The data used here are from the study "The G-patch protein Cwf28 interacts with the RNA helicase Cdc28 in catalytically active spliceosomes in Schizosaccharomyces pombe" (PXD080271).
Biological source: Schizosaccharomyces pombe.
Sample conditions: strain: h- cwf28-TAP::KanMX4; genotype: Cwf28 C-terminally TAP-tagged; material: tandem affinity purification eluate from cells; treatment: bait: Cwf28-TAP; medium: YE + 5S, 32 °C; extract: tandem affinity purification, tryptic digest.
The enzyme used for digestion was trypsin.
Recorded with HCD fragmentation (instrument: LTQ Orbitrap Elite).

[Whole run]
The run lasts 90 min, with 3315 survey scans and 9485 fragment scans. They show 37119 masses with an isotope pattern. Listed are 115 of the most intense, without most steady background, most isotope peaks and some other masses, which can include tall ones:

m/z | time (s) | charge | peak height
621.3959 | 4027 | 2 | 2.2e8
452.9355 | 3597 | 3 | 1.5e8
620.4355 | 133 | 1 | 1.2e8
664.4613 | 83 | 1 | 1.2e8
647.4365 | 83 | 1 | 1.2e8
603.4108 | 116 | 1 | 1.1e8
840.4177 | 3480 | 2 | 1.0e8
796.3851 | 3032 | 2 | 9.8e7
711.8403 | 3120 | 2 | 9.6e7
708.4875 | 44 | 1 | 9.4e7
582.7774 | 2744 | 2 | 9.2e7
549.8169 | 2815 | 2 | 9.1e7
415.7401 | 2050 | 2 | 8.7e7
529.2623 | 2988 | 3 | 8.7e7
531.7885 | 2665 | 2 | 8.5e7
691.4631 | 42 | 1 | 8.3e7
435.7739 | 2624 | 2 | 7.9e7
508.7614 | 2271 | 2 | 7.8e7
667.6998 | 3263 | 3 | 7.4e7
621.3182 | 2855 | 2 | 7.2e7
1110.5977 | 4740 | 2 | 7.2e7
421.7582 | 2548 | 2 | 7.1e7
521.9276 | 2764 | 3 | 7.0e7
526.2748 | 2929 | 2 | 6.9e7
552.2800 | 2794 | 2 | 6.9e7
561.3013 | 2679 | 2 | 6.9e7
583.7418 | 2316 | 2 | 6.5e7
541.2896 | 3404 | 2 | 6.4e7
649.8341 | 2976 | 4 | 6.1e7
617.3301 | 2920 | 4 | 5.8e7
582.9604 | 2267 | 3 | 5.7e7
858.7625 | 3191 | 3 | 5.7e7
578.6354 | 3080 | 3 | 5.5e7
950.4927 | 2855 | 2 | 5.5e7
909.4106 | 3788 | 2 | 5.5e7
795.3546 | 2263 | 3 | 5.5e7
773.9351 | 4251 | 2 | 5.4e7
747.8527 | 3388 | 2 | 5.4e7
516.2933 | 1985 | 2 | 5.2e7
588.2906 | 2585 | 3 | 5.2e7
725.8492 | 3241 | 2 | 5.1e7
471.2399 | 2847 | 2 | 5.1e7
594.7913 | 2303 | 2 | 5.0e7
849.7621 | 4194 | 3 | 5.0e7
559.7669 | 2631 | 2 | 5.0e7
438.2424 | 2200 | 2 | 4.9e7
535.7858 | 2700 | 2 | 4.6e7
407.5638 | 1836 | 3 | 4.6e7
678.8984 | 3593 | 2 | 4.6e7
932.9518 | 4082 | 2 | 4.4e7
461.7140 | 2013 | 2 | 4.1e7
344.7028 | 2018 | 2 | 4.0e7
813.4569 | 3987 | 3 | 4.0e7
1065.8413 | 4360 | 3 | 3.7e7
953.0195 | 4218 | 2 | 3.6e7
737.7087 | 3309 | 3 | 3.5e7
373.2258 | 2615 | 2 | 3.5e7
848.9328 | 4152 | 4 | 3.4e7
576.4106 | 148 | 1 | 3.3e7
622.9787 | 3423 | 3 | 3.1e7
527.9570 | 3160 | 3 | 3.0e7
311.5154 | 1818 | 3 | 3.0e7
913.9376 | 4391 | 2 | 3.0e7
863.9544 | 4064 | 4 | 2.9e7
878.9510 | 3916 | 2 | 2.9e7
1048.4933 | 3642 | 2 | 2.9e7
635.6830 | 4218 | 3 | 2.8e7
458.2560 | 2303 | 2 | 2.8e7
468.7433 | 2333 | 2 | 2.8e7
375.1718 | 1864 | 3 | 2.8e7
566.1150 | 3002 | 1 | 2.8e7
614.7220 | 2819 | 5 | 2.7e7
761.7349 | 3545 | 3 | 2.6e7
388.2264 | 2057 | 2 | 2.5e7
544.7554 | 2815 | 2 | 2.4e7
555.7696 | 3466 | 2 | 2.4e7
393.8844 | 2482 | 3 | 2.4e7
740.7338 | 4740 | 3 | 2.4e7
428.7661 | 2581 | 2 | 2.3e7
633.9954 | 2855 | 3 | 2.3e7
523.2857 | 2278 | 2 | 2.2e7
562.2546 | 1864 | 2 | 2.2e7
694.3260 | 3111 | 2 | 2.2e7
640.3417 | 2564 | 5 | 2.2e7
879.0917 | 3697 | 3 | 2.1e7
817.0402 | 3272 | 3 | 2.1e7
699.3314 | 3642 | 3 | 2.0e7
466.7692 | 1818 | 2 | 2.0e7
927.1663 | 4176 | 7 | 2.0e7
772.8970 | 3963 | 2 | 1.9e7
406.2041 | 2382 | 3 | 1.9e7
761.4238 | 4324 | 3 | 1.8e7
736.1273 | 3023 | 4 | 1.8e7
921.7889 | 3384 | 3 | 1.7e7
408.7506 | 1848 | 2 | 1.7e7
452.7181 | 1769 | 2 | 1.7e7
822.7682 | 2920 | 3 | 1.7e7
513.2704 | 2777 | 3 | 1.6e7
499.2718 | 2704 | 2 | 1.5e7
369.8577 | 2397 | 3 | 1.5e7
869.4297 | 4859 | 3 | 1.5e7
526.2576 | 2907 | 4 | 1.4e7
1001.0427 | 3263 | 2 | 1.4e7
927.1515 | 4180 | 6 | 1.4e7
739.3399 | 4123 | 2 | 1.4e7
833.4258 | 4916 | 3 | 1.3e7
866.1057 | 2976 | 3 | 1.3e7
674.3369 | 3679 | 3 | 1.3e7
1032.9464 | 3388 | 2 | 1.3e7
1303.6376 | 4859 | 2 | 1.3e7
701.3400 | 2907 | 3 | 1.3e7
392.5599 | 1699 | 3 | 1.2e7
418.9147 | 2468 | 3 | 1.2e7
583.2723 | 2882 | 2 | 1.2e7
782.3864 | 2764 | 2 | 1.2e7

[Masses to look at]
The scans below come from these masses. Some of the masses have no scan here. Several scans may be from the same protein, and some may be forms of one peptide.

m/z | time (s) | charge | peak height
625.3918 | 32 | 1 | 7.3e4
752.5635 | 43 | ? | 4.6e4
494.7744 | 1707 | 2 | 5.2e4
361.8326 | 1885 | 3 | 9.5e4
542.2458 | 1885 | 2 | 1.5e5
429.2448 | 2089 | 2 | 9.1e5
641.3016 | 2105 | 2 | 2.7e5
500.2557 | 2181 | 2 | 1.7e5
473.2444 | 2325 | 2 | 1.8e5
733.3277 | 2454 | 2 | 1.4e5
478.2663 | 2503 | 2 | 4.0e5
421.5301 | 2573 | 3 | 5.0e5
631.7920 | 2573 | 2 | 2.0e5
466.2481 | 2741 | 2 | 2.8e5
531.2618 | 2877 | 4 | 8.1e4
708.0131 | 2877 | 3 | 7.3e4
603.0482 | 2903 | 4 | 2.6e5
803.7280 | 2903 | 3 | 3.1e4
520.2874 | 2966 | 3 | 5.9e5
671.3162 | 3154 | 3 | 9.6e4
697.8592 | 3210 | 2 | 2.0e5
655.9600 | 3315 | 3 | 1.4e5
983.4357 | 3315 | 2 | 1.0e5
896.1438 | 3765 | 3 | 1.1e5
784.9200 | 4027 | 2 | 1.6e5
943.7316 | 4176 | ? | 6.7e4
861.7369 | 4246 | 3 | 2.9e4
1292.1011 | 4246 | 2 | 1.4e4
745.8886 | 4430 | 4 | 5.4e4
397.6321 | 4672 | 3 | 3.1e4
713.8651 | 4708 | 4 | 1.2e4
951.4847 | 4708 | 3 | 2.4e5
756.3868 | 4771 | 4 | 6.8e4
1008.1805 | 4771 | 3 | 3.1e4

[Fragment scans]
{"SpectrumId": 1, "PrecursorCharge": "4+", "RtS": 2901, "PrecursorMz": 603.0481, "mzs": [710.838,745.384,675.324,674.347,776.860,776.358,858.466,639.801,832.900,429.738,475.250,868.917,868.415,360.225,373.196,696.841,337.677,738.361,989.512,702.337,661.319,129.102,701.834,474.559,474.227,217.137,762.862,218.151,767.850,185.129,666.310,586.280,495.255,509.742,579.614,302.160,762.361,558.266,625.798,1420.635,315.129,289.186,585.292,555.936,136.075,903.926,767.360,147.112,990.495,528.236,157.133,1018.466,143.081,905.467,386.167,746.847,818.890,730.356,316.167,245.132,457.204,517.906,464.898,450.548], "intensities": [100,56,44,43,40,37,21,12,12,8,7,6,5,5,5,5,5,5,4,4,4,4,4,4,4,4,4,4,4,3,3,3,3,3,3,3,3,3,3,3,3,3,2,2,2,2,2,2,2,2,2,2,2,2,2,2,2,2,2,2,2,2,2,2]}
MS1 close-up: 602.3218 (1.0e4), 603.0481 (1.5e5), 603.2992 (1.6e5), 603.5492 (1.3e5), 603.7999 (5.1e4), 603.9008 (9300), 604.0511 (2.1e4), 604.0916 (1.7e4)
Top hit: VKTDRDESSPYAAMLAAQDAAAK
Assignment confidence: 99%
Protein: Small ribosomal subunit protein uS11A (rps1401, P0CT56)
Annotation: y1 +K 147.112; y2 +A 218.151; y3 +A 289.186; y4 +A 360.225; y5 +D 475.250; y6(2+) +Q 302.160; y7 +A 674.347; y7(2+) 337.677; y8 +A 745.384; y8(2+) 373.196; y9 +L 858.466; y9(2+) 429.738; y10 +M 989.512; y10(2+) 495.255; b9 1018.466; b9(2+) 509.742; b10(2+) +P 558.266; b11(2+) +Y 639.801; b12(2+) +A 675.324; b12(3+) 450.548; b13(2+) +A 710.838; b13(3+) 474.227; b14(2+) +M 776.358; b14(3+) 517.906; b15(2+) +L 832.900; b16(2+) +A 868.415; b17(2+) +A 903.926; y1-18 129.102; y6-18 585.292; y6-17 586.280; b12-18(2+) 666.310; b13-18(2+) 701.834; b14-18(2+) 767.360; b14-17(2+) 767.850; int(AA) 143.081; int(LA-28) 157.133; int(LA) 185.129; int(ML-28) 217.137; int(ML) 245.132; int(AQD) 315.129; int(AML) 316.167; int(AAQD) 386.167; Y immonium 136.075; b13(3+) M+1 474.559; b13-18(2+) M+1 702.337; b14(2+) M+1 776.860; b16(2+) M+1 868.917

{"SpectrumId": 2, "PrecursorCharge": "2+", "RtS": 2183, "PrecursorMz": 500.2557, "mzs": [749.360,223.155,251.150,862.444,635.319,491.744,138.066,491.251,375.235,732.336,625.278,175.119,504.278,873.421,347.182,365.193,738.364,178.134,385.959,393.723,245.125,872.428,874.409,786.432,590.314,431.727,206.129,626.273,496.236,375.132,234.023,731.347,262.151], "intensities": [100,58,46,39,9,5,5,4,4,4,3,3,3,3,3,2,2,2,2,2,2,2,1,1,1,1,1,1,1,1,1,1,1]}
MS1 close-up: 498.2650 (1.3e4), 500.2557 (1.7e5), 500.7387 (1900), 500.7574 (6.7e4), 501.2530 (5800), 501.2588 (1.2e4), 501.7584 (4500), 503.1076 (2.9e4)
Top hit: HINMEISR
Assignment confidence: 99%
Protein: Iron-sulfur cluster biogenesis chaperone, mitochondrial (ssc1, P22774)
Annotation: y1 +R 175.119; y2 +S 262.151; y3 +I 375.235; y4 +E 504.278; y5 +M 635.319; y6 +N 749.360; y7 +I 862.444; y7(2+) 431.727; b2 +HI 251.150; b3 +N 365.193; b4 +M 496.236; b5 +E 625.278; b6 +I 738.364; y2-17 245.125; y6-18 731.347; y6-17 732.336; b3-18 347.182; a2 223.155; precursor-18(2+) 491.251; precursor-17(2+) 491.744; int(NME) 375.132

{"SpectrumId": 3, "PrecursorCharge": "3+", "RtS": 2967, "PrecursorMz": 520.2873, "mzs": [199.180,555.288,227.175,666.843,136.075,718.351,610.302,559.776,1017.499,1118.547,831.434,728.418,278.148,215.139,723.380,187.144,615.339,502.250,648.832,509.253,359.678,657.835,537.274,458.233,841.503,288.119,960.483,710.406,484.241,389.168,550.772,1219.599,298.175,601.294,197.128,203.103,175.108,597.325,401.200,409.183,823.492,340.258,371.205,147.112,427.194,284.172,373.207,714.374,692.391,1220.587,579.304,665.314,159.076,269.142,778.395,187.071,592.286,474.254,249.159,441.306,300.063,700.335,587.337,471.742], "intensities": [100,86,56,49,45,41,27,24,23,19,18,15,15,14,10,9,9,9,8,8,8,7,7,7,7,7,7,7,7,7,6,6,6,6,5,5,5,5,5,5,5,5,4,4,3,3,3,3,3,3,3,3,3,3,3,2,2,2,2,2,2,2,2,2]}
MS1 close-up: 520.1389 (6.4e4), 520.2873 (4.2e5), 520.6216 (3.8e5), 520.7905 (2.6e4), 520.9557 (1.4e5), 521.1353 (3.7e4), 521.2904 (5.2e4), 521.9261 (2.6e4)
Top hit: LLLTTGEIYPSSHK
Assignment confidence: 99%
Protein: Pre-mRNA-splicing factor cwf11 (cwf11, O94508)
Annotation: y1 +K 147.112; y2 +H 284.172; y3 +S 371.205; y4 +S 458.233; y5 +P 555.288; y5(2+) 278.148; y6 +Y 718.351; y6(2+) 359.678; y7 +I 831.434; y8 +E 960.483; y9 +G 1017.499; y9(2+) 509.253; y10 +T 1118.547; y10(2+) 559.776; y11 +T 1219.599; y11(2+) 610.302; y12(2+) +L 666.843; y13(2+) +L 723.380; b2 +LL 227.175; b3 +L 340.258; b4 +T 441.306; b7 +TGE 728.418; b8 +I 841.503; y5-18 537.274; y5-18(2+) 269.142; y6-18 700.335; y8-18(2+) 471.742; y10-18(2+) 550.772; y11-18(2+) 601.294; y12-18(2+) 657.835; y13-18(2+) 714.374; b7-18 710.406; b8-18 823.492; a2 199.180; int(TG) 159.076; int(TT-28) 175.108; int(GE) 187.071; int(LT-28) 187.144; int(LT-18) 197.128; int(TT) 203.103; int(LT) 215.139; int(TGE) 288.119; int(LTTG) 373.207; int(TTGE) 389.168; int(TGEI) 401.200; int(PSSH) 409.183; Y immonium 136.075

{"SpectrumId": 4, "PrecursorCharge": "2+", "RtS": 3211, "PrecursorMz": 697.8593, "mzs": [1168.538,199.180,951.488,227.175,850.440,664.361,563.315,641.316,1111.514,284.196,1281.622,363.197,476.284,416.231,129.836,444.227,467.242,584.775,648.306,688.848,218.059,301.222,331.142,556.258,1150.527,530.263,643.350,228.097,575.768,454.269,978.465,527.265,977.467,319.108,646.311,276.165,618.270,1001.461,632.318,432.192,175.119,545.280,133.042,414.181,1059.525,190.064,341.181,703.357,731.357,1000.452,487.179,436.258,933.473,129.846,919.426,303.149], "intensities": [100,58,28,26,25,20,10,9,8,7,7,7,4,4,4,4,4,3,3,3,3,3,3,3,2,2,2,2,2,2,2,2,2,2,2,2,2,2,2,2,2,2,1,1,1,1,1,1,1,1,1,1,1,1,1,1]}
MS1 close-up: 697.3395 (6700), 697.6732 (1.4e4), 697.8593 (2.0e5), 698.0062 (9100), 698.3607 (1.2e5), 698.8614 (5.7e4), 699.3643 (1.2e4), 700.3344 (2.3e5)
Top hit: IIGC(cam)TWTSLSTR
Assignment confidence: 99%
Protein: Pre-mRNA-splicing factor cwf11 (cwf11, O94508)
Annotation: y1 +R 175.119; y2 +T 276.165; y3 +S 363.197; y4 +L 476.284; y5 +S 563.315; y6 +T 664.361; y7 +W 850.440; y8 +T 951.488; y9 +C(cam) 1111.514; y9(2+) 556.258; y10 +G 1168.538; y10(2+) 584.775; y11 +I 1281.622; y11(2+) 641.316; b2 +II 227.175; b3 +G 284.196; b4 +C(cam) 444.227; b5 +T 545.280; b6 +W 731.357; b8 +TS 919.426; y8-18 933.473; y8-18(2+) 467.242; y10-18 1150.527; y10-18(2+) 575.768; b5-18 527.265; a2 199.180; a4 416.231; a6 703.357; precursor-18(2+) 688.848; int(GC(cam)-28) 190.064; int(GC(cam)) 218.059; int(GC(cam)T) 319.108; int(IGC(cam)) 331.142; int(IGC(cam)T) 432.192; C(cam) immonium 133.042

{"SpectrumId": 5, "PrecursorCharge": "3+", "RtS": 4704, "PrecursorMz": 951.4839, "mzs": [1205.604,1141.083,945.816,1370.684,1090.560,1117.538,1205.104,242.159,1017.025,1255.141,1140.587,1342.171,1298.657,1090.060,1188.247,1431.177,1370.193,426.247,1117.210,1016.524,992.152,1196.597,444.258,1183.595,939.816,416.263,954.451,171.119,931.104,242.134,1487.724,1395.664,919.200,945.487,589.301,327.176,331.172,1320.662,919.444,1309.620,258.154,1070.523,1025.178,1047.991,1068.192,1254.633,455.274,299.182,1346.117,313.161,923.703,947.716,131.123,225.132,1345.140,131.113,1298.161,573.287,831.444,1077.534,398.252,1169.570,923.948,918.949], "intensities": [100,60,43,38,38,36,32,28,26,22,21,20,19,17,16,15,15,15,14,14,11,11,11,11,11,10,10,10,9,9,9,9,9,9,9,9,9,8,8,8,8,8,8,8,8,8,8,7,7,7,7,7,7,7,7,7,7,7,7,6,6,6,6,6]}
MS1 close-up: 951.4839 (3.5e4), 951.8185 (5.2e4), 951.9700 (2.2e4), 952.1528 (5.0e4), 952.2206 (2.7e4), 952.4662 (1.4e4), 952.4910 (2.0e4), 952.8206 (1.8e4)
Top hit: IGSSVETFEIENLLHLSNYVVEMTK
Assignment confidence: 90%
Protein: Pre-mRNA-splicing factor cwf11 (cwf11, O94508)
Annotation: y9 1070.523; y10 +L 1183.595; y11 +H 1320.662; y17(2+) 1016.524; y18(2+) +F 1090.060; y19(2+) +T 1140.587; y20(2+) +E 1205.104; y21(2+) +V 1254.633; y22(2+) +S 1298.161; y24(2+) +GS 1370.193; b6 573.287; y5-18 589.301; y20-17(2+) 1196.597; b24-17(2+) 1345.140; precursor-18(3+) 945.487; precursor-17(3+) 945.816; y17(2+) M+1 1017.025; y18(2+) M+1 1090.560; y21(2+) M+1 1255.141; y22(2+) M+1 1298.657; y24(2+) M+1 1370.684

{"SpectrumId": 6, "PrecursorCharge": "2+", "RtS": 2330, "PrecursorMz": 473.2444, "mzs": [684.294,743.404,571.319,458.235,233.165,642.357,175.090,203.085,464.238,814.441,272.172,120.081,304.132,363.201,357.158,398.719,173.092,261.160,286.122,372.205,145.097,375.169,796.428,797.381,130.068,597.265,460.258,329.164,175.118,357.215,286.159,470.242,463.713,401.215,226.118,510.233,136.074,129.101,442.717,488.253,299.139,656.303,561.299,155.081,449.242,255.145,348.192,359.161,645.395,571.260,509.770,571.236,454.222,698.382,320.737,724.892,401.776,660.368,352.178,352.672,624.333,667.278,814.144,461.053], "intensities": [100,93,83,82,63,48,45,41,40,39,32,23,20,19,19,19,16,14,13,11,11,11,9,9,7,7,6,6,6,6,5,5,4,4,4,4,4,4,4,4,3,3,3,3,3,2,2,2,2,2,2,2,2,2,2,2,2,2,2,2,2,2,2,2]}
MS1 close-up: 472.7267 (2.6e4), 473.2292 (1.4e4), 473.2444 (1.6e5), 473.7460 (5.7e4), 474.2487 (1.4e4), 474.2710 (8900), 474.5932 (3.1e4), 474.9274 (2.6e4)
Top hit: MATALGEPR
Assignment confidence: 99%
Protein: Uncharacterized protein C211.05 (SPBC211.05, Q9P7R6)
Annotation: y1 +R 175.118; y2 +P 272.172; y3 +E 401.215; y4 +G 458.235; y5 +L 571.319; y6 +A 642.357; y7 +T 743.404; y7(2+) 372.205; y8 +A 814.441; b2 +MA 203.085; b3 +T 304.132; b4 +A 375.169; b5 +L 488.253; y2-17 255.145; y7-18(2+) 363.201; y8-18 796.428; y8-18(2+) 398.719; b3-18 286.122; b4-18 357.158; b5-18 470.242; b7-18 656.303; a2 175.090; a5 460.258; precursor-18(2+) 464.238; int(AT-28) 145.097; int(AT-18) 155.081; int(AT) 173.092; int(ATAL) 357.215

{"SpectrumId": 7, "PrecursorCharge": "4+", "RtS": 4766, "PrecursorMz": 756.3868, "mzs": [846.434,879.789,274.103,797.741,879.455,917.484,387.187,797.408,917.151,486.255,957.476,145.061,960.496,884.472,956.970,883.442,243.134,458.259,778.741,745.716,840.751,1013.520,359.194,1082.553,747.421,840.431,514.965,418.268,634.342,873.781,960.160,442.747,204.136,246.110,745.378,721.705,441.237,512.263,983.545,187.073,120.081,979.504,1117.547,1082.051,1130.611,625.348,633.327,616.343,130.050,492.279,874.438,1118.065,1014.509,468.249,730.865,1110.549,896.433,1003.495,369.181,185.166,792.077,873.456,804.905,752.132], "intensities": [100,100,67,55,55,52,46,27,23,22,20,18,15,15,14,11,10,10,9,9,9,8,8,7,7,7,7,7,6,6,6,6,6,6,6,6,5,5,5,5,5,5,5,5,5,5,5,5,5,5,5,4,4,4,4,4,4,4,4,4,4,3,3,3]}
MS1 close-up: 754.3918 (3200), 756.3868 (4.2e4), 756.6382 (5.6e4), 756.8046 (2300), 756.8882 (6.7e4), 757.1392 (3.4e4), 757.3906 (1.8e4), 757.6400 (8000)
Top hit: SGELVFGVAHIFASFNDTFVHITDLTGK
Assignment confidence: 99%
Protein: Small ribosomal subunit protein uS11A (rps1401, P0CT56)
Annotation: y2 +GK 204.136; y4 +LT 418.268; y6 +TD 634.342; y7 +I 747.421; y8 +H 884.472; y8(2+) 442.747; y9 +V 983.545; y9(2+) 492.279; y10 +F 1130.611; y11(2+) +T 616.343; y13(2+) +ND 730.865; y16(2+) +ASF 883.442; y17(2+) +F 956.970; y18(2+) +I 1013.520; y19(2+) +H 1082.051; y19(3+) 721.705; y20(2+) +A 1117.547; y20(3+) 745.378; y22(3+) +GV 797.408; y23(3+) +F 846.434; y24(3+) +V 879.455; y25(3+) +L 917.151; y26(3+) +E 960.160; b2 +SG 145.061; b3 +E 274.103; b4 +L 387.187; b5 +V 486.255; b6 +F 633.327; b17(2+) 896.433; y16-18(2+) 874.438; b4-18 369.181; b5-18 468.249; b10-18 979.504; a3 246.110; a4 359.194; a5 458.259; precursor-17(4+) 752.132; int(GE) 187.073; int(EL) 243.134; F immonium 120.081; y20(3+) M+1 745.716; y22(3+) M+1 797.741; y24(3+) M+1 879.789; y25(3+) M+1 917.484; y17(2+) M+1 957.476; y26(3+) M+1 960.496; y19(2+) M+1 1082.553

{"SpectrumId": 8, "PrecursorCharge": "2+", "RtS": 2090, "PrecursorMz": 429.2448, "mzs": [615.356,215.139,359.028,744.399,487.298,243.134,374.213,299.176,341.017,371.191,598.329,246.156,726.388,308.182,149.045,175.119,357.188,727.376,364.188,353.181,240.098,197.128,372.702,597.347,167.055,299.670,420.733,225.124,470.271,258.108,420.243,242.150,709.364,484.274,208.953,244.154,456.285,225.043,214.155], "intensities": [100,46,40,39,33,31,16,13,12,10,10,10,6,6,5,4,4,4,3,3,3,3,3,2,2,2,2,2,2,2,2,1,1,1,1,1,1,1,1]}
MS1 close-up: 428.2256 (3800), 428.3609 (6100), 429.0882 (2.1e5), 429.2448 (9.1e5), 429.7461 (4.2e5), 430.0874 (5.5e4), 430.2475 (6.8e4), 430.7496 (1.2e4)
Top hit: LEQLQAR
Assignment confidence: 99%
Protein: Uncharacterized protein C211.05 (SPBC211.05, Q9P7R6)
Annotation: y1 +R 175.119; y2 +A 246.156; y3 +Q 374.213; y4 +L 487.298; y4(2+) 244.154; y5 +Q 615.356; y5(2+) 308.182; y6 +E 744.399; y6(2+) 372.702; b2 +LE 243.134; b3 +Q 371.191; b4 +L 484.274; y3-17 357.188; y4-17 470.271; y5-17 598.329; y5-17(2+) 299.670; y6-18 726.388; y6-17 727.376; y6-17(2+) 364.188; b2-18 225.124; b3-18 353.181; a2 215.139; precursor-18(2+) 420.243; precursor-17(2+) 420.733; int(QL-28) 214.155; int(EQ-18) 240.098; int(QL) 242.150; int(EQ) 258.108

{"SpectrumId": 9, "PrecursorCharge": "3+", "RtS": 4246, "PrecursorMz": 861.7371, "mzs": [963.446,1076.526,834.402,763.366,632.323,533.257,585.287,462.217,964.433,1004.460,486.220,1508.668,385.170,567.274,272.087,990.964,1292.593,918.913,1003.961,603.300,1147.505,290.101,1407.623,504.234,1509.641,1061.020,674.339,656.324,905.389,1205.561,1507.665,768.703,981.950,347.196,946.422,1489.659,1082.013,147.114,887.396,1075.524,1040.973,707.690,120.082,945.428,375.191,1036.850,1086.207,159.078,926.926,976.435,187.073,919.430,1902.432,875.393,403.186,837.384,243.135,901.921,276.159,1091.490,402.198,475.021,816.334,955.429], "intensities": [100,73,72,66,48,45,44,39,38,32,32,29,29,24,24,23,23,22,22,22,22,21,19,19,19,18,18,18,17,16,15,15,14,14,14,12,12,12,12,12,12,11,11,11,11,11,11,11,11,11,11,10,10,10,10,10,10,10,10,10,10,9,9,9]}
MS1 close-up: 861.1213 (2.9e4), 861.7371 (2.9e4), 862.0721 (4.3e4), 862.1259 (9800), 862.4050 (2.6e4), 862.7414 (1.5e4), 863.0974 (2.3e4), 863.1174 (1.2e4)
Top hit: DSSITVAGSSGLTDSEIEAMVADAEK
Assignment confidence: 99%
Protein: Iron-sulfur cluster biogenesis chaperone, mitochondrial (ssc1, P22774)
Annotation: y1 +K 147.114; y2 +E 276.159; y3 +A 347.196; y4 +D 462.217; y5 +A 533.257; y6 +V 632.323; y7 +M 763.366; y8 +A 834.402; y9 +E 963.446; y10 +I 1076.526; y11 +E 1205.561; y12 +S 1292.593; y13 +D 1407.623; y14 +T 1508.668; y18(2+) 926.926; y19(2+) +G 955.429; y20(2+) +A 990.964; b3 +DSS 290.101; b4 +I 403.186; b5 +T 504.234; b6 +V 603.300; b7 +A 674.339; b12 1075.524; b16 1507.665; y9-18 945.428; y9-17 946.422; y20-18(2+) 981.950; y22-18(2+) 1082.013; b3-18 272.087; b4-18 385.170; b5-18 486.220; b6-18 585.287; b7-18 656.324; b10-18 887.396; b16-18 1489.659; int(AD-28) 159.078; int(AD) 187.073; int(EI) 243.135

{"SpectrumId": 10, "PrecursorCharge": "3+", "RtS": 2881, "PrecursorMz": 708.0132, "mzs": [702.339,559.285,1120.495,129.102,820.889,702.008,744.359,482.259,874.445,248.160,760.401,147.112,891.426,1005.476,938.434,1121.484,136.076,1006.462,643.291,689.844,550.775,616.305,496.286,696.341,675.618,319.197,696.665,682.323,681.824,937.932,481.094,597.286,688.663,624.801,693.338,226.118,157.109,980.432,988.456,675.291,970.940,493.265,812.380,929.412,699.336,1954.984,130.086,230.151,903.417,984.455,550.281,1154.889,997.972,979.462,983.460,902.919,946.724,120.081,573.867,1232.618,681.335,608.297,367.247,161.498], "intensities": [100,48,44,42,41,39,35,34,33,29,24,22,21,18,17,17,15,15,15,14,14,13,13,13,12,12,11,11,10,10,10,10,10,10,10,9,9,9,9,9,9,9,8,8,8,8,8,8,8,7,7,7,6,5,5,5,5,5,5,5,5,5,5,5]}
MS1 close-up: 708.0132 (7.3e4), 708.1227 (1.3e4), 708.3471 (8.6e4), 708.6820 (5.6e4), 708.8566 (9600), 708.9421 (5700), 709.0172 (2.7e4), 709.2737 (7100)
Top hit: RPIETYNKDNFFDYATK
Assignment confidence: 99%
Protein: Pre-mRNA-splicing factor cwf11 (cwf11, O94508)
Annotation: y1 +K 147.112; y2 +T 248.160; y3 +A 319.197; y4 +Y 482.259; y5 +D 597.286; y6 +F 744.359; y7 +F 891.426; y8 +N 1005.476; y9 +D 1120.495; y10(2+) +K 624.801; y11(2+) +N 681.824; y16(2+) 983.460; b3 +RPI 367.247; b4 +E 496.286; b6 +TY 760.401; b7 +N 874.445; b9(2+) +KD 559.285; b10(2+) +N 616.305; b11(2+) +F 689.844; b13(2+) +FD 820.889; b15(2+) +YA 937.932; b16(2+) +T 988.456; y1-18 129.102; y1-17 130.086; y2-18 230.151; b8-17(2+) 493.265; b9-18(2+) 550.281; b9-17(2+) 550.775; b11-17(2+) 681.335; b13-17(2+) 812.380; b15-17(2+) 929.412; b16-18(2+) 979.462; precursor-18(3+) 702.008; precursor-17(3+) 702.339; F immonium 120.081; Y immonium 136.076; y11(2+) M+1 682.323; b15(2+) M+1 938.434

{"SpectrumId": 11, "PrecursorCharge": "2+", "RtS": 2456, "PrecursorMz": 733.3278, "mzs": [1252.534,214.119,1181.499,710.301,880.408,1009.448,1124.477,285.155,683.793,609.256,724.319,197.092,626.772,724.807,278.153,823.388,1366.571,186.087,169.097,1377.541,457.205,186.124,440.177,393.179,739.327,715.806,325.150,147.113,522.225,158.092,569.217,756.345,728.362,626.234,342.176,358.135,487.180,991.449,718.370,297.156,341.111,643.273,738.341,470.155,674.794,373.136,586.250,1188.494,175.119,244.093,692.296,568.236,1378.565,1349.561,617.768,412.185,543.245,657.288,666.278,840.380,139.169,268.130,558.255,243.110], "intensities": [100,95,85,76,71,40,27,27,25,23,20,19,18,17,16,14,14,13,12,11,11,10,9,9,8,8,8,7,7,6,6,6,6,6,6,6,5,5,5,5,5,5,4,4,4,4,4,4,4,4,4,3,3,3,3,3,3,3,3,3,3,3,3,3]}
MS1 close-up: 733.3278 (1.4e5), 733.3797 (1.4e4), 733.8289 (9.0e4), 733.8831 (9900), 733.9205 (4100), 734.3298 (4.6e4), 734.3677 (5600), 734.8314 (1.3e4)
Top hit: VNAGDEGITSEDMK
Assignment confidence: 99%
Protein: Iron-sulfur cluster biogenesis chaperone, mitochondrial (ssc1, P22774)
Annotation: y1 +K 147.113; y2 +M 278.153; y3 +D 393.179; y4 +E 522.225; y5 +S 609.256; y6 +T 710.301; y7 +I 823.388; y8 +G 880.408; y9 +E 1009.448; y10 +D 1124.477; y11 +G 1181.499; y12 +A 1252.534; y12(2+) 626.772; y13 +N 1366.571; y13(2+) 683.793; b2 +VN 214.119; b3 +A 285.155; b4 +G 342.176; b5 +D 457.205; b6 +E 586.250; b7 +G 643.273; b8 +I 756.345; b12 1188.494; y6-18 692.296; y9-18 991.449; y12-18(2+) 617.768; y13-17 1349.561; y13-18(2+) 674.794; b2-17 197.092; b3-17 268.130; b4-17 325.150; b5-17 440.177; b6-18 568.236; b6-17 569.217; b7-17 626.234; b8-18 738.341; b8-17 739.327; b9-17 840.380; a2 186.124; a6 558.255; a8 728.362; precursor-18(2+) 724.319; precursor-17(2+) 724.807; int(NA-28) 158.092; int(NA) 186.087; int(NAG) 243.110; int(AGD) 244.093; int(NAGD) 358.135; int(AGDE) 373.136

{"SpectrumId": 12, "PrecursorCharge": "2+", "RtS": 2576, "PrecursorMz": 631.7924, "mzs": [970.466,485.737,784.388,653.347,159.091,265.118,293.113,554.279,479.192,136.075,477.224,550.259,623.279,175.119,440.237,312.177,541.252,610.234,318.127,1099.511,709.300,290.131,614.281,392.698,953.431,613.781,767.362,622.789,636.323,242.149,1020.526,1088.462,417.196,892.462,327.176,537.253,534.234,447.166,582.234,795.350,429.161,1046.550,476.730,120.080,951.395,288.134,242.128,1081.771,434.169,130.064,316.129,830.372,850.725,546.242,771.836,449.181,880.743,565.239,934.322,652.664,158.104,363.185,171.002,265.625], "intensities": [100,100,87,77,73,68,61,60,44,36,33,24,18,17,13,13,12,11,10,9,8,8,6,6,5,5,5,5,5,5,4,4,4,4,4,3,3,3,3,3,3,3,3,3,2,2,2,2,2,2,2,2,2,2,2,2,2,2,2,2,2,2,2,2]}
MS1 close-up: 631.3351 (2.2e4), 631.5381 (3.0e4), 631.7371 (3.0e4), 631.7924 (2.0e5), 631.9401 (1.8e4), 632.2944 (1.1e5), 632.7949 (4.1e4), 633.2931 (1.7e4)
Top hit: YEWMVNQHR
Assignment confidence: 99%
Protein: Uncharacterized protein C211.05 (SPBC211.05, Q9P7R6)
Annotation: y1 +R 175.119; y2 +H 312.177; y3 +Q 440.237; y4 +N 554.279; y5 +V 653.347; y5(2+) 327.176; y6 +M 784.388; y6(2+) 392.698; y7 +W 970.466; y7(2+) 485.737; y8 +E 1099.511; y8(2+) 550.259; b2 +YE 293.113; b3 +W 479.192; b4 +M 610.234; b5 +V 709.300; b7 +NQ 951.395; b8 +H 1088.462; y4-17 537.253; y5-17 636.323; y6-17 767.362; y7-17(2+) 477.224; y8-18(2+) 541.252; a2 265.118; a4 582.234; precursor-18(2+) 622.789; precursor-17(2+) 623.279; int(EW-28) 288.134; int(WM-28) 290.131; int(EW) 316.129; int(WM) 318.127; int(WMV) 417.196; int(EWM-18) 429.161; int(EWM) 447.166; int(EWMV) 546.242; Y immonium 136.075; W immonium 159.091

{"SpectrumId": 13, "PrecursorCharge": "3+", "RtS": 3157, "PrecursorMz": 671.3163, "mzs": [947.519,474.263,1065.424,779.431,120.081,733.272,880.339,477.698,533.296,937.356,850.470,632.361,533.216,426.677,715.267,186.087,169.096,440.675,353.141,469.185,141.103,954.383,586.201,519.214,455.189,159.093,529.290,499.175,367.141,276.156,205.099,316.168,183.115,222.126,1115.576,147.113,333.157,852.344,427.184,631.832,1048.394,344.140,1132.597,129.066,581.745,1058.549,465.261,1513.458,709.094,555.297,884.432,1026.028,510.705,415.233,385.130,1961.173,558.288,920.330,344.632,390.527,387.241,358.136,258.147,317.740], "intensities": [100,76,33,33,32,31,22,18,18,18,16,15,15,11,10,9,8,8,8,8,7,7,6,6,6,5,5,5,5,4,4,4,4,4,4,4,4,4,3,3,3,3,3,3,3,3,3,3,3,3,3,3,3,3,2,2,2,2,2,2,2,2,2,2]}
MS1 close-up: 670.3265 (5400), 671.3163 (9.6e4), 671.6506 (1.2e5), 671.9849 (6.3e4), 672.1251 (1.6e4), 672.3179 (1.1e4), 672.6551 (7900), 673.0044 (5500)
Top hit: C(cam)SHNSFFGQPAFVGTVEK
Assignment confidence: 99%
Protein: Pre-mRNA-splicing factor cwf11 (cwf11, O94508)
Annotation: y1 +K 147.113; y2 +E 276.156; y5 +GTV 533.296; y6 +V 632.361; y7 +F 779.431; y8 +A 850.470; y9 +P 947.519; y9(2+) 474.263; y11 +GQ 1132.597; b3 +C(cam)SH 385.130; b4 +N 499.175; b5 +S 586.201; b6 +F 733.272; b6(2+) 367.141; b7 +F 880.339; b7(2+) 440.675; b8 +G 937.356; b8(2+) 469.185; b9 +Q 1065.424; b9(2+) 533.216; b10(2+) +P 581.745; y2-18 258.147; y9-18(2+) 465.261; y10-17 1058.549; y10-18(2+) 529.290; y11-17 1115.576; y11-17(2+) 558.288; y12-17(2+) 631.832; b6-18 715.267; b6-18(2+) 358.136; b8-17 920.330; b9-17 1048.394; a7 852.344; int(PA-28) 141.103; int(PA) 169.096; int(GQ) 186.087; int(FG) 205.099; int(PAF) 316.168; int(FGQ) 333.157; int(PAFV) 415.233; F immonium 120.081

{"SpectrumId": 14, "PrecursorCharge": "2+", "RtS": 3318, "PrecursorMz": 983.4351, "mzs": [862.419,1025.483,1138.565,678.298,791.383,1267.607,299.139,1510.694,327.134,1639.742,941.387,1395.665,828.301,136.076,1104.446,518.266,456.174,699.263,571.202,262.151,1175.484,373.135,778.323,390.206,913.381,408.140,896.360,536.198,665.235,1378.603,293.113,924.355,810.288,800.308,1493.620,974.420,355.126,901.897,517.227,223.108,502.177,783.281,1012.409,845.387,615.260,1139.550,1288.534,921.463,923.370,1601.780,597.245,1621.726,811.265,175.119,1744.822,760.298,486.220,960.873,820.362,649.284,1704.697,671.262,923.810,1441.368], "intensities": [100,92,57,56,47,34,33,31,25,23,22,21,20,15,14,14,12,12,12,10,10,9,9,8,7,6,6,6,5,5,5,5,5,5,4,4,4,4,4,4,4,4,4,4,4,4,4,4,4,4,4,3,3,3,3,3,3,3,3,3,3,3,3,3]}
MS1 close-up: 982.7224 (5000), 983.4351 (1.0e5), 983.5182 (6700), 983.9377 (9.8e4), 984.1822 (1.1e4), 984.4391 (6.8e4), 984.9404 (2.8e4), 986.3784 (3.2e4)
Top hit: YYEDQELYALC(cam)QQSR
Assignment confidence: 99%
Protein: Pre-mRNA-splicing factor cwf11 (cwf11, O94508)
Annotation: y1 +R 175.119; y2 +S 262.151; y3 +Q 390.206; y4 +Q 518.266; y5 +C(cam) 678.298; y6 +L 791.383; y7 +A 862.419; y8 +Y 1025.483; y9 +L 1138.565; y10 +E 1267.607; y11 +Q 1395.665; y12 +D 1510.694; y13 +E 1639.742; y13(2+) 820.362; y14(2+) +Y 901.897; b2 +YY 327.134; b3 +E 456.174; b4 +D 571.202; b5 +Q 699.263; b6 +E 828.301; b7 +L 941.387; b8 +Y 1104.446; b9 +A 1175.484; b13 1704.697; y7-17 845.387; y13-18 1621.726; b6-18 810.288; b7-18 923.370; b7-17 924.355; a2 299.139; a5 671.262; a6 800.308; precursor-18(2+) 974.420; int(YE) 293.113; int(EDQ-18) 355.126; int(EDQ) 373.135; int(YED) 408.140; int(DQEL) 486.220; int(EDQE) 502.177; int(YEDQ) 536.198; Y immonium 136.076

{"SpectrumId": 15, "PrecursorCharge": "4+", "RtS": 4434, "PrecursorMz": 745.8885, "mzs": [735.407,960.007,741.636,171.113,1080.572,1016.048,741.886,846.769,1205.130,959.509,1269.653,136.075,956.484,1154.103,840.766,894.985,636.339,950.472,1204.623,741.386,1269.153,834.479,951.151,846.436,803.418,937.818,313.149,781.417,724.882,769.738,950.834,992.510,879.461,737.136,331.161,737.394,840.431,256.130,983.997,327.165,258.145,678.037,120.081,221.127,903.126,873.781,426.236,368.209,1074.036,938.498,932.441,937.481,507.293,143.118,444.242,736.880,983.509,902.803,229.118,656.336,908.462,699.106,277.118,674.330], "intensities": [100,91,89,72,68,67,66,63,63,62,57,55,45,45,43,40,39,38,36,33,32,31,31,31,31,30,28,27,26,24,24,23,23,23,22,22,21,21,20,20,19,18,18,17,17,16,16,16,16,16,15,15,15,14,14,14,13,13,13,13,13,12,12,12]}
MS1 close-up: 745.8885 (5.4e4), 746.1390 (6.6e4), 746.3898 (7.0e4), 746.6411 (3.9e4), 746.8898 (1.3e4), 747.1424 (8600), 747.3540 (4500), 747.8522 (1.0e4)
Compared with scan 5, this peptide measures about 128.10 Da heavier. Moved by the same mass, divided by the ion's charge: scan 5's y17(2+) to 1080.572 (y18(2+) here), y18(2+) to 1154.103 (y19(2+) here), y19(2+) to 1204.623 (y20(2+) here), y20(2+) to 1269.153 (y21(2+) here).
Top hit: IGSSVETFEIENLLHLSNYVVEMTKK
Assignment confidence: 99%
Protein: Pre-mRNA-splicing factor cwf11 (cwf11, O94508)
Annotation: y4 507.293; y5 +E 636.339; y6 +V 735.407; y6(2+) 368.209; y7 +V 834.479; y12(2+) 724.882; y13(2+) +L 781.417; y15(2+) +NL 894.985; y16(2+) +E 959.509; y17(2+) +I 1016.048; y18(2+) +E 1080.572; y19(2+) +F 1154.103; y19(3+) 769.738; y20(2+) +T 1204.623; y20(3+) 803.418; y21(2+) +E 1269.153; y21(3+) 846.436; y22(3+) +V 879.461; y23(3+) +S 908.462; y24(3+) +S 937.481; y25(3+) +G 956.484; b2 +IG 171.113; b3 +S 258.145; b5 +SV 444.242; b7 +ET 674.330; b18(2+) 992.510; b19(2+) +Y 1074.036; b4-18 327.165; b5-18 426.236; b9-18 932.441; b18-18(2+) 983.509; b18-17(2+) 983.997; a2 143.118; precursor-18(4+) 741.386; precursor-17(4+) 741.636; int(VE) 229.118; int(FE) 277.118; int(GSSV) 331.161; F immonium 120.081; Y immonium 136.075; precursor-17(4+) M+1 741.886; y21(3+) M+1 846.769; y24(3+) M+1 937.818; y16(2+) M+1 960.007; y20(2+) M+1 1205.130; y21(2+) M+1 1269.653

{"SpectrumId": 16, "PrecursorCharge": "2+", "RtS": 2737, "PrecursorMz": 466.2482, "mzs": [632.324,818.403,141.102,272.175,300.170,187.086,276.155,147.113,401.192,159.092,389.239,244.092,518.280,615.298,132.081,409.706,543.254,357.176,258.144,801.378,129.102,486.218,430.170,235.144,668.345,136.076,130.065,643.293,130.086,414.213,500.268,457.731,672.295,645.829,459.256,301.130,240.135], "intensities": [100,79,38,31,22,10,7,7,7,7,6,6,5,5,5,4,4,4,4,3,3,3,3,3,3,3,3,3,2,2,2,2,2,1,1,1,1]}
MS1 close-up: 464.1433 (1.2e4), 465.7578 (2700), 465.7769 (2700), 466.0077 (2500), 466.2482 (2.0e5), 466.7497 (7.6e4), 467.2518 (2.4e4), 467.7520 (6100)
Top hit: LWNEIEK
Assignment confidence: 99%
Protein: Pre-mRNA-splicing factor cwf11 (cwf11, O94508)
Annotation: y1 +K 147.113; y2 +E 276.155; y3 +I 389.239; y4 +E 518.280; y5 +N 632.324; y6 +W 818.403; y6(2+) 409.706; b2 +LW 300.170; b3 +N 414.213; b4 +E 543.254; y1-18 129.102; y1-17 130.086; y2-18 258.144; y4-18 500.268; y5-17 615.298; y6-17 801.378; y6-17(2+) 401.192; a2 272.175; precursor-17(2+) 457.731; int(NE) 244.092; int(WN) 301.130; int(NEI) 357.176; int(WNE) 430.170; int(NEIE) 486.218; W immonium 159.092

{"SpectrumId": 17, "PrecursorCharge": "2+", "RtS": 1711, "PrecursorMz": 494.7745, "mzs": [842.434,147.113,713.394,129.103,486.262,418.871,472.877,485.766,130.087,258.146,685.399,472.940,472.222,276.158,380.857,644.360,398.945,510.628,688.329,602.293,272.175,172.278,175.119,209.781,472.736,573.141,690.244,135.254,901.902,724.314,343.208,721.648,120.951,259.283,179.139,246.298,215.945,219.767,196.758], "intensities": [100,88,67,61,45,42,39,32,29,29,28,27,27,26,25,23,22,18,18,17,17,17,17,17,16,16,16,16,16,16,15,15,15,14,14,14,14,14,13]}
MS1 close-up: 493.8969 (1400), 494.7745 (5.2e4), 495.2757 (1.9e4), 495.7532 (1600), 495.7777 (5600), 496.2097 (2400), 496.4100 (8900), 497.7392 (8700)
Top hit: unassigned

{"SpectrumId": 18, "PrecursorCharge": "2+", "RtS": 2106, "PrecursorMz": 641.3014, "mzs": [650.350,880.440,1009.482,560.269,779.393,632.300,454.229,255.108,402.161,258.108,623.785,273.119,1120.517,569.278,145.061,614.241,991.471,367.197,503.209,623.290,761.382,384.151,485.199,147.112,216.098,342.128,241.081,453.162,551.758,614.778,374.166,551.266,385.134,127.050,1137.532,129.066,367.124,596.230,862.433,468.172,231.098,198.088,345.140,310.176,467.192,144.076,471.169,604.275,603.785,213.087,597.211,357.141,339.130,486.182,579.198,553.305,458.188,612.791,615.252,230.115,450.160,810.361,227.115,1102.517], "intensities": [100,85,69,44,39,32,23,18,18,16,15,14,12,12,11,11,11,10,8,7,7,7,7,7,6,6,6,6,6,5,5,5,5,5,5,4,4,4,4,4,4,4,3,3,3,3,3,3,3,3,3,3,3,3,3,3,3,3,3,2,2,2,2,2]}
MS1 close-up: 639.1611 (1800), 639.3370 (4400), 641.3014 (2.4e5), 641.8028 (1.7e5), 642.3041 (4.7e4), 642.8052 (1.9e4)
Top hit: GSQETEPVSGYK
Assignment confidence: 99%
Protein: Pre-mRNA-splicing factor cwf11 (cwf11, O94508)
Annotation: y1 +K 147.112; y2 +Y 310.176; y3 +G 367.197; y4 +S 454.229; y6 +PV 650.350; y7 +E 779.393; y8 +T 880.440; y9 +E 1009.482; y10 +Q 1137.532; y10(2+) 569.278; y11(2+) +S 612.791; b2 +GS 145.061; b3 +Q 273.119; b4 +E 402.161; b5 +T 503.209; y7-18 761.382; y8-18 862.433; y9-18 991.471; y10-17 1120.517; y10-18(2+) 560.269; y11-18(2+) 603.785; y11-17(2+) 604.275; b2-18 127.050; b3-18 255.108; b4-18 384.151; b4-17 385.134; b5-18 485.199; b5-17 486.182; b6-18 614.241; b8-18 810.361; a4 374.166; precursor-18(2+) 632.300; int(SQ-18) 198.088; int(ET-18) 213.087; int(SQ) 216.098; int(QE-28) 230.115; int(ET) 231.098; int(QE) 258.108; int(SQE) 345.140

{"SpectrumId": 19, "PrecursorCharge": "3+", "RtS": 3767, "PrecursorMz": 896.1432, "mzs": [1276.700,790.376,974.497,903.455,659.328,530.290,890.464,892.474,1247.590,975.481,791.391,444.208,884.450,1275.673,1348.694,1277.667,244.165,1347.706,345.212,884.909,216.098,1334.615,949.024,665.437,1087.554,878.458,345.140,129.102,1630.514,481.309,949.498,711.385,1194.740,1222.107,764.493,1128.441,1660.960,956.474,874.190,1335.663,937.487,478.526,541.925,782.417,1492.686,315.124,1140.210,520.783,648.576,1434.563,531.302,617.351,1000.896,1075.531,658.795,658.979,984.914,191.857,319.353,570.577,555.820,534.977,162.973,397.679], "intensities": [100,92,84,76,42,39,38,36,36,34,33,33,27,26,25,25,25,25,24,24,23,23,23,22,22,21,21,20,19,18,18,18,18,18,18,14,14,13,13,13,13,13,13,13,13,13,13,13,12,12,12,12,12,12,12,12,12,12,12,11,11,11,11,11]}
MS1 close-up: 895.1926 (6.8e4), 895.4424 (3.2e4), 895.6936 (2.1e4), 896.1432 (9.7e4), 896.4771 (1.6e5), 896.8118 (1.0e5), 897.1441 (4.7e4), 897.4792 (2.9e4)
Top hit: VKGPVIGIDLGTTTSC(cam)LAIMEGQTPK
Assignment confidence: 90%
Protein: Iron-sulfur cluster biogenesis chaperone, mitochondrial (ssc1, P22774)
Annotation: y2 +PK 244.165; y3 +T 345.212; y5 +GQ 530.290; y6 +E 659.328; y7 +M 790.376; y8 +I 903.455; y9 +A 974.497; y10 +L 1087.554; y11 +C(cam) 1247.590; y12 +S 1334.615; b5 481.309; b8 +IGI 764.493; b18(2+) 892.474; b19(2+) +I 949.024; b24(2+) 1222.107; y1-18 129.102; y9-18 956.474; b13-18(2+) 617.351; b15-18(2+) 711.385; precursor-17(3+) 890.464

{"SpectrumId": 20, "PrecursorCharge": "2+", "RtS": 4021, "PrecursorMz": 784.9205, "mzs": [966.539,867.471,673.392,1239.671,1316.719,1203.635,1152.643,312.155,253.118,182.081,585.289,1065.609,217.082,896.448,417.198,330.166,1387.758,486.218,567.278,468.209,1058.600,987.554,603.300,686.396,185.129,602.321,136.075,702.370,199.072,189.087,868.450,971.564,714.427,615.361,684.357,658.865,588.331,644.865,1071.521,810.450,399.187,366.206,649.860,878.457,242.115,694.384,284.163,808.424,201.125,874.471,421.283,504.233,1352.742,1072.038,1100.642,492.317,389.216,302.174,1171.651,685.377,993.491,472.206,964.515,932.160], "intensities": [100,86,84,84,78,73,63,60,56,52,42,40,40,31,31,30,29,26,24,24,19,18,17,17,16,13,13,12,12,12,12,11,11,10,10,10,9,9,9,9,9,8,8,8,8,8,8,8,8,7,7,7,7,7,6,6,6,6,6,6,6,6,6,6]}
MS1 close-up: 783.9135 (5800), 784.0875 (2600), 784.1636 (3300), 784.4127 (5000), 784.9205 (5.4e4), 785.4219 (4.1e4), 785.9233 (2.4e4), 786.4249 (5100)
Top hit: DTLSSVVGHPPLLAY
Assignment confidence: 99%
Protein: Uncharacterized protein C211.05 (SPBC211.05, Q9P7R6)
Annotation: y1 +Y 182.081; y2 +A 253.118; y3 +L 366.206; y6 +PPL 673.392; y7 +H 810.450; y8 +G 867.471; y9 +V 966.539; y10 +V 1065.609; y11 +S 1152.643; y12 +S 1239.671; b2 +DT 217.082; b3 +L 330.166; b4 +S 417.198; b5 +S 504.233; b6 +V 603.300; b7 +V 702.370; b9 +GH 896.448; b10 +P 993.491; b12 +PL 1203.635; b12(2+) 602.321; b13 +L 1316.719; b13(2+) 658.865; b14 +A 1387.758; b14(2+) 694.384; b2-18 199.072; b3-18 312.155; b4-18 399.187; b5-18 486.218; b6-18 585.289; b7-18 684.357; b13-18(2+) 649.860; b14-18(2+) 685.377; a2 189.087; a3 302.174; a9 868.450; int(LA) 185.129; int(LS) 201.125; int(PPLL) 421.283; int(PPLLA) 492.317; Y immonium 136.075

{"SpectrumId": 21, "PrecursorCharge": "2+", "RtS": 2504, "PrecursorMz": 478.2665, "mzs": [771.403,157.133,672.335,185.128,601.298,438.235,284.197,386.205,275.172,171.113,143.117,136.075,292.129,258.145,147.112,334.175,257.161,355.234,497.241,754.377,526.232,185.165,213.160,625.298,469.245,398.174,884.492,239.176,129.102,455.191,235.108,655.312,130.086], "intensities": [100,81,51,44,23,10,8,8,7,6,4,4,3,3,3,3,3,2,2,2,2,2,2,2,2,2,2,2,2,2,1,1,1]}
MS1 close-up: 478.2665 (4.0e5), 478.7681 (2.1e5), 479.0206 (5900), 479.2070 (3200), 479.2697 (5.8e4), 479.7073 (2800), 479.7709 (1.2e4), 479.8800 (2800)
Top hit: AIVAYYQK
Assignment confidence: 99%
Protein: Small ribosomal subunit protein uS9A (rps1601, P0CT64)
Annotation: y1 +K 147.112; y2 +Q 275.172; y3 +Y 438.235; y4 +Y 601.298; y5 +A 672.335; y6 +V 771.403; y6(2+) 386.205; y7 +I 884.492; b2 +AI 185.128; b3 +V 284.197; b4 +A 355.234; y1-18 129.102; y1-17 130.086; y2-18 257.161; y2-17 258.145; y5-17 655.312; y6-17 754.377; a2 157.133; int(VA-28) 143.117; int(VA) 171.113; int(IV-28) 185.165; int(IV) 213.160; int(AY) 235.108; int(YQ) 292.129; int(VAY) 334.175; int(AYY) 398.174; int(YYQ) 455.191; int(VAYY) 497.241; int(AYYQ) 526.232; Y immonium 136.075

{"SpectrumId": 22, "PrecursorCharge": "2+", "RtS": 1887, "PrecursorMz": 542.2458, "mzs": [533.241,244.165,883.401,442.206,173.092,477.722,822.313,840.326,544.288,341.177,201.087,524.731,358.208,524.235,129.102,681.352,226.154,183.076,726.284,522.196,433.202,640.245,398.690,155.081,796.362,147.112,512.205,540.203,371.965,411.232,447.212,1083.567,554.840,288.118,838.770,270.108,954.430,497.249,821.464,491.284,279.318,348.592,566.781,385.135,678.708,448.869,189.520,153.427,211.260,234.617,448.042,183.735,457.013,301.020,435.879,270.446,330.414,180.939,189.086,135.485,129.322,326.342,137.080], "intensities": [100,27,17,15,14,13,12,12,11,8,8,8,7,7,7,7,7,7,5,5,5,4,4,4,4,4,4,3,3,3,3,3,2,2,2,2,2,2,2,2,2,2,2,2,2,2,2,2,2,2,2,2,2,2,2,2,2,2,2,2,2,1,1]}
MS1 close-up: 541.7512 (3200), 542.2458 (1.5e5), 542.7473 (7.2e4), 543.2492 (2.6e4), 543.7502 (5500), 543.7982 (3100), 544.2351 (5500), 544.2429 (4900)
Top hit: EASDHWNPK
Assignment confidence: 99%
Protein: Pre-mRNA-splicing factor cwf11 (cwf11, O94508)
Annotation: y1 +K 147.112; y2 +P 244.165; y3 +N 358.208; y4 +W 544.288; y5 +H 681.352; y5(2+) 341.177; y6(2+) +D 398.690; y7 +S 883.401; y7(2+) 442.206; y8(2+) +A 477.722; b2 +EA 201.087; b3 +S 288.118; b5 +DH 540.203; b6 +W 726.284; b7 +N 840.326; y1-18 129.102; y2-18 226.154; y7-18(2+) 433.202; b2-18 183.076; b3-18 270.108; b4-18 385.135; b5-18 522.196; b7-18 822.313; a2 173.092; a5 512.205; precursor-18(2+) 533.241

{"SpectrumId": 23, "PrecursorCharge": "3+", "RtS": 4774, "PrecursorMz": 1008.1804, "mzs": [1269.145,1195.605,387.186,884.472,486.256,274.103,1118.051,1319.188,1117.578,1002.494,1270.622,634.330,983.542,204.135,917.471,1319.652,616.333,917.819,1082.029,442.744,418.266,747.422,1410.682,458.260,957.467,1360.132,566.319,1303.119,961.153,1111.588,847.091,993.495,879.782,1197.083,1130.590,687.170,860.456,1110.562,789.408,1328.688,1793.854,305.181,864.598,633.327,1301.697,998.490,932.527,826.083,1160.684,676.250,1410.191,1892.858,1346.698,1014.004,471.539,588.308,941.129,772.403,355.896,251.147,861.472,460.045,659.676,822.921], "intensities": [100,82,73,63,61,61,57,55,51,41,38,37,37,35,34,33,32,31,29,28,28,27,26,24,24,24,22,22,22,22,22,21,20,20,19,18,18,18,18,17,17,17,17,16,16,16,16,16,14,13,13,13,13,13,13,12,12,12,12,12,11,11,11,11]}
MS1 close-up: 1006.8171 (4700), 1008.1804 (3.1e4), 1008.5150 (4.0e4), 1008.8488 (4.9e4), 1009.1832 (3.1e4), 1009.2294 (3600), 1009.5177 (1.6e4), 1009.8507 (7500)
Same neutral mass as scan 7, in a different charge state and at about the same time. The peaks in common include scan 7's y4, y6, y7, y8, y8(2+), y9, y11(2+) and y19(2+).
Top hit: SGELVFGVAHIFASFNDTFVHITDLTGK
Assignment confidence: 99%
Protein: Small ribosomal subunit protein uS11A (rps1401, P0CT56)
Annotation: y2 +GK 204.135; y3 +T 305.181; y4 +L 418.266; y6 +TD 634.330; y7 +I 747.422; y8 +H 884.472; y8(2+) 442.744; y9 +V 983.542; y11(2+) +TF 616.333; y12 +D 1346.698; y19(2+) 1082.029; y20(2+) +A 1117.578; y22(2+) +GV 1195.605; y23(2+) +F 1269.145; b3 +SGE 274.103; b4 +L 387.186; b5 +V 486.256; b6 +F 633.327; b8 +GV 789.408; b9 +A 860.456; b13 1328.688; b24(2+) 1303.119; b26(2+) +LT 1410.191; a5 458.260; precursor-17(3+) 1002.494; b26(2+) M+1 1410.682

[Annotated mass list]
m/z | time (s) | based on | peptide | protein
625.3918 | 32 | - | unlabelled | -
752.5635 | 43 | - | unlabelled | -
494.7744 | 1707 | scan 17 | unlabelled | -
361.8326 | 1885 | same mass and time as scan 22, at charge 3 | EASDHWNPK | cwf11
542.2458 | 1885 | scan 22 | EASDHWNPK | cwf11
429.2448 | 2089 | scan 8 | LEQLQAR | SPBC211.05
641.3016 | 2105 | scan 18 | GSQETEPVSGYK | cwf11
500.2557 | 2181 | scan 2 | HINMEISR | ssc1
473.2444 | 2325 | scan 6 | MATALGEPR | SPBC211.05
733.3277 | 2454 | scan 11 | VNAGDEGITSEDMK | ssc1
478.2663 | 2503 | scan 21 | AIVAYYQK | rps1601
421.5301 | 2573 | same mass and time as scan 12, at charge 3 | YEWMVNQHR | SPBC211.05
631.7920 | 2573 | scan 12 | YEWMVNQHR | SPBC211.05
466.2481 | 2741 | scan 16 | LWNEIEK | cwf11
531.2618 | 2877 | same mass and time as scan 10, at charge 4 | RPIETYNKDNFFDYATK | cwf11
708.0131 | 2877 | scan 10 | RPIETYNKDNFFDYATK | cwf11
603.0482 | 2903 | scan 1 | VKTDRDESSPYAAMLAAQDAAAK | rps1401
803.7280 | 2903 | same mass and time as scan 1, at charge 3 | VKTDRDESSPYAAMLAAQDAAAK | rps1401
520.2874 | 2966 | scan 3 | LLLTTGEIYPSSHK | cwf11
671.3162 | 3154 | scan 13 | C(cam)SHNSFFGQPAFVGTVEK | cwf11
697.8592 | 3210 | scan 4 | IIGC(cam)TWTSLSTR | cwf11
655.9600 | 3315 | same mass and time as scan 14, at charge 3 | YYEDQELYALC(cam)QQSR | cwf11
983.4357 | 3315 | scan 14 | YYEDQELYALC(cam)QQSR | cwf11
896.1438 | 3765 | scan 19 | VKGPVIGIDLGTTTSC(cam)LAIMEGQTPK | ssc1
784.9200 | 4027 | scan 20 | DTLSSVVGHPPLLAY | SPBC211.05
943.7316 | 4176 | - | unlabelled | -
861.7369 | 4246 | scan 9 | DSSITVAGSSGLTDSEIEAMVADAEK | ssc1
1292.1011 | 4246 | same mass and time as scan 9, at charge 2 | DSSITVAGSSGLTDSEIEAMVADAEK | ssc1
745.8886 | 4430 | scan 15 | IGSSVETFEIENLLHLSNYVVEMTKK | cwf11
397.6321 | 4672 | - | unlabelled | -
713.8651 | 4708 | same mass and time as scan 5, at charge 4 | IGSSVETFEIENLLHLSNYVVEMTK | cwf11
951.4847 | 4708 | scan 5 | IGSSVETFEIENLLHLSNYVVEMTK | cwf11
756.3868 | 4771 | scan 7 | SGELVFGVAHIFASFNDTFVHITDLTGK | rps1401
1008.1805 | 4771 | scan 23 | SGELVFGVAHIFASFNDTFVHITDLTGK | rps1401

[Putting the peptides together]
- Scans 1, 7 and 23: 2 peptides of Small ribosomal subunit protein uS11A (rps1401, P0CT56). These scans cover residues 11-38 and 50-72 of its 139 residues.
- Scans 2, 9, 11 and 19: 4 peptides of Iron-sulfur cluster biogenesis chaperone, mitochondrial (ssc1, P22774). These scans cover residues 48-73, 338-345, 539-564 and 622-635 of its 674 residues.
- Scans 3, 4, 5, 10, 13, 14, 15, 16, 18 and 22: 10 peptides of Pre-mRNA-splicing factor cwf11 (cwf11, O94508). These scans cover residues 897-913, 936-962, 1096-1107, 1154-1171, 1190-1198, 1229-1235 and 1240-1279 of its 1284 residues.
- Scans 6, 8, 12 and 20: 4 peptides of Uncharacterized protein C211.05 (SPBC211.05, Q9P7R6). These scans cover residues 11-17 and 29-61 of its 85 residues.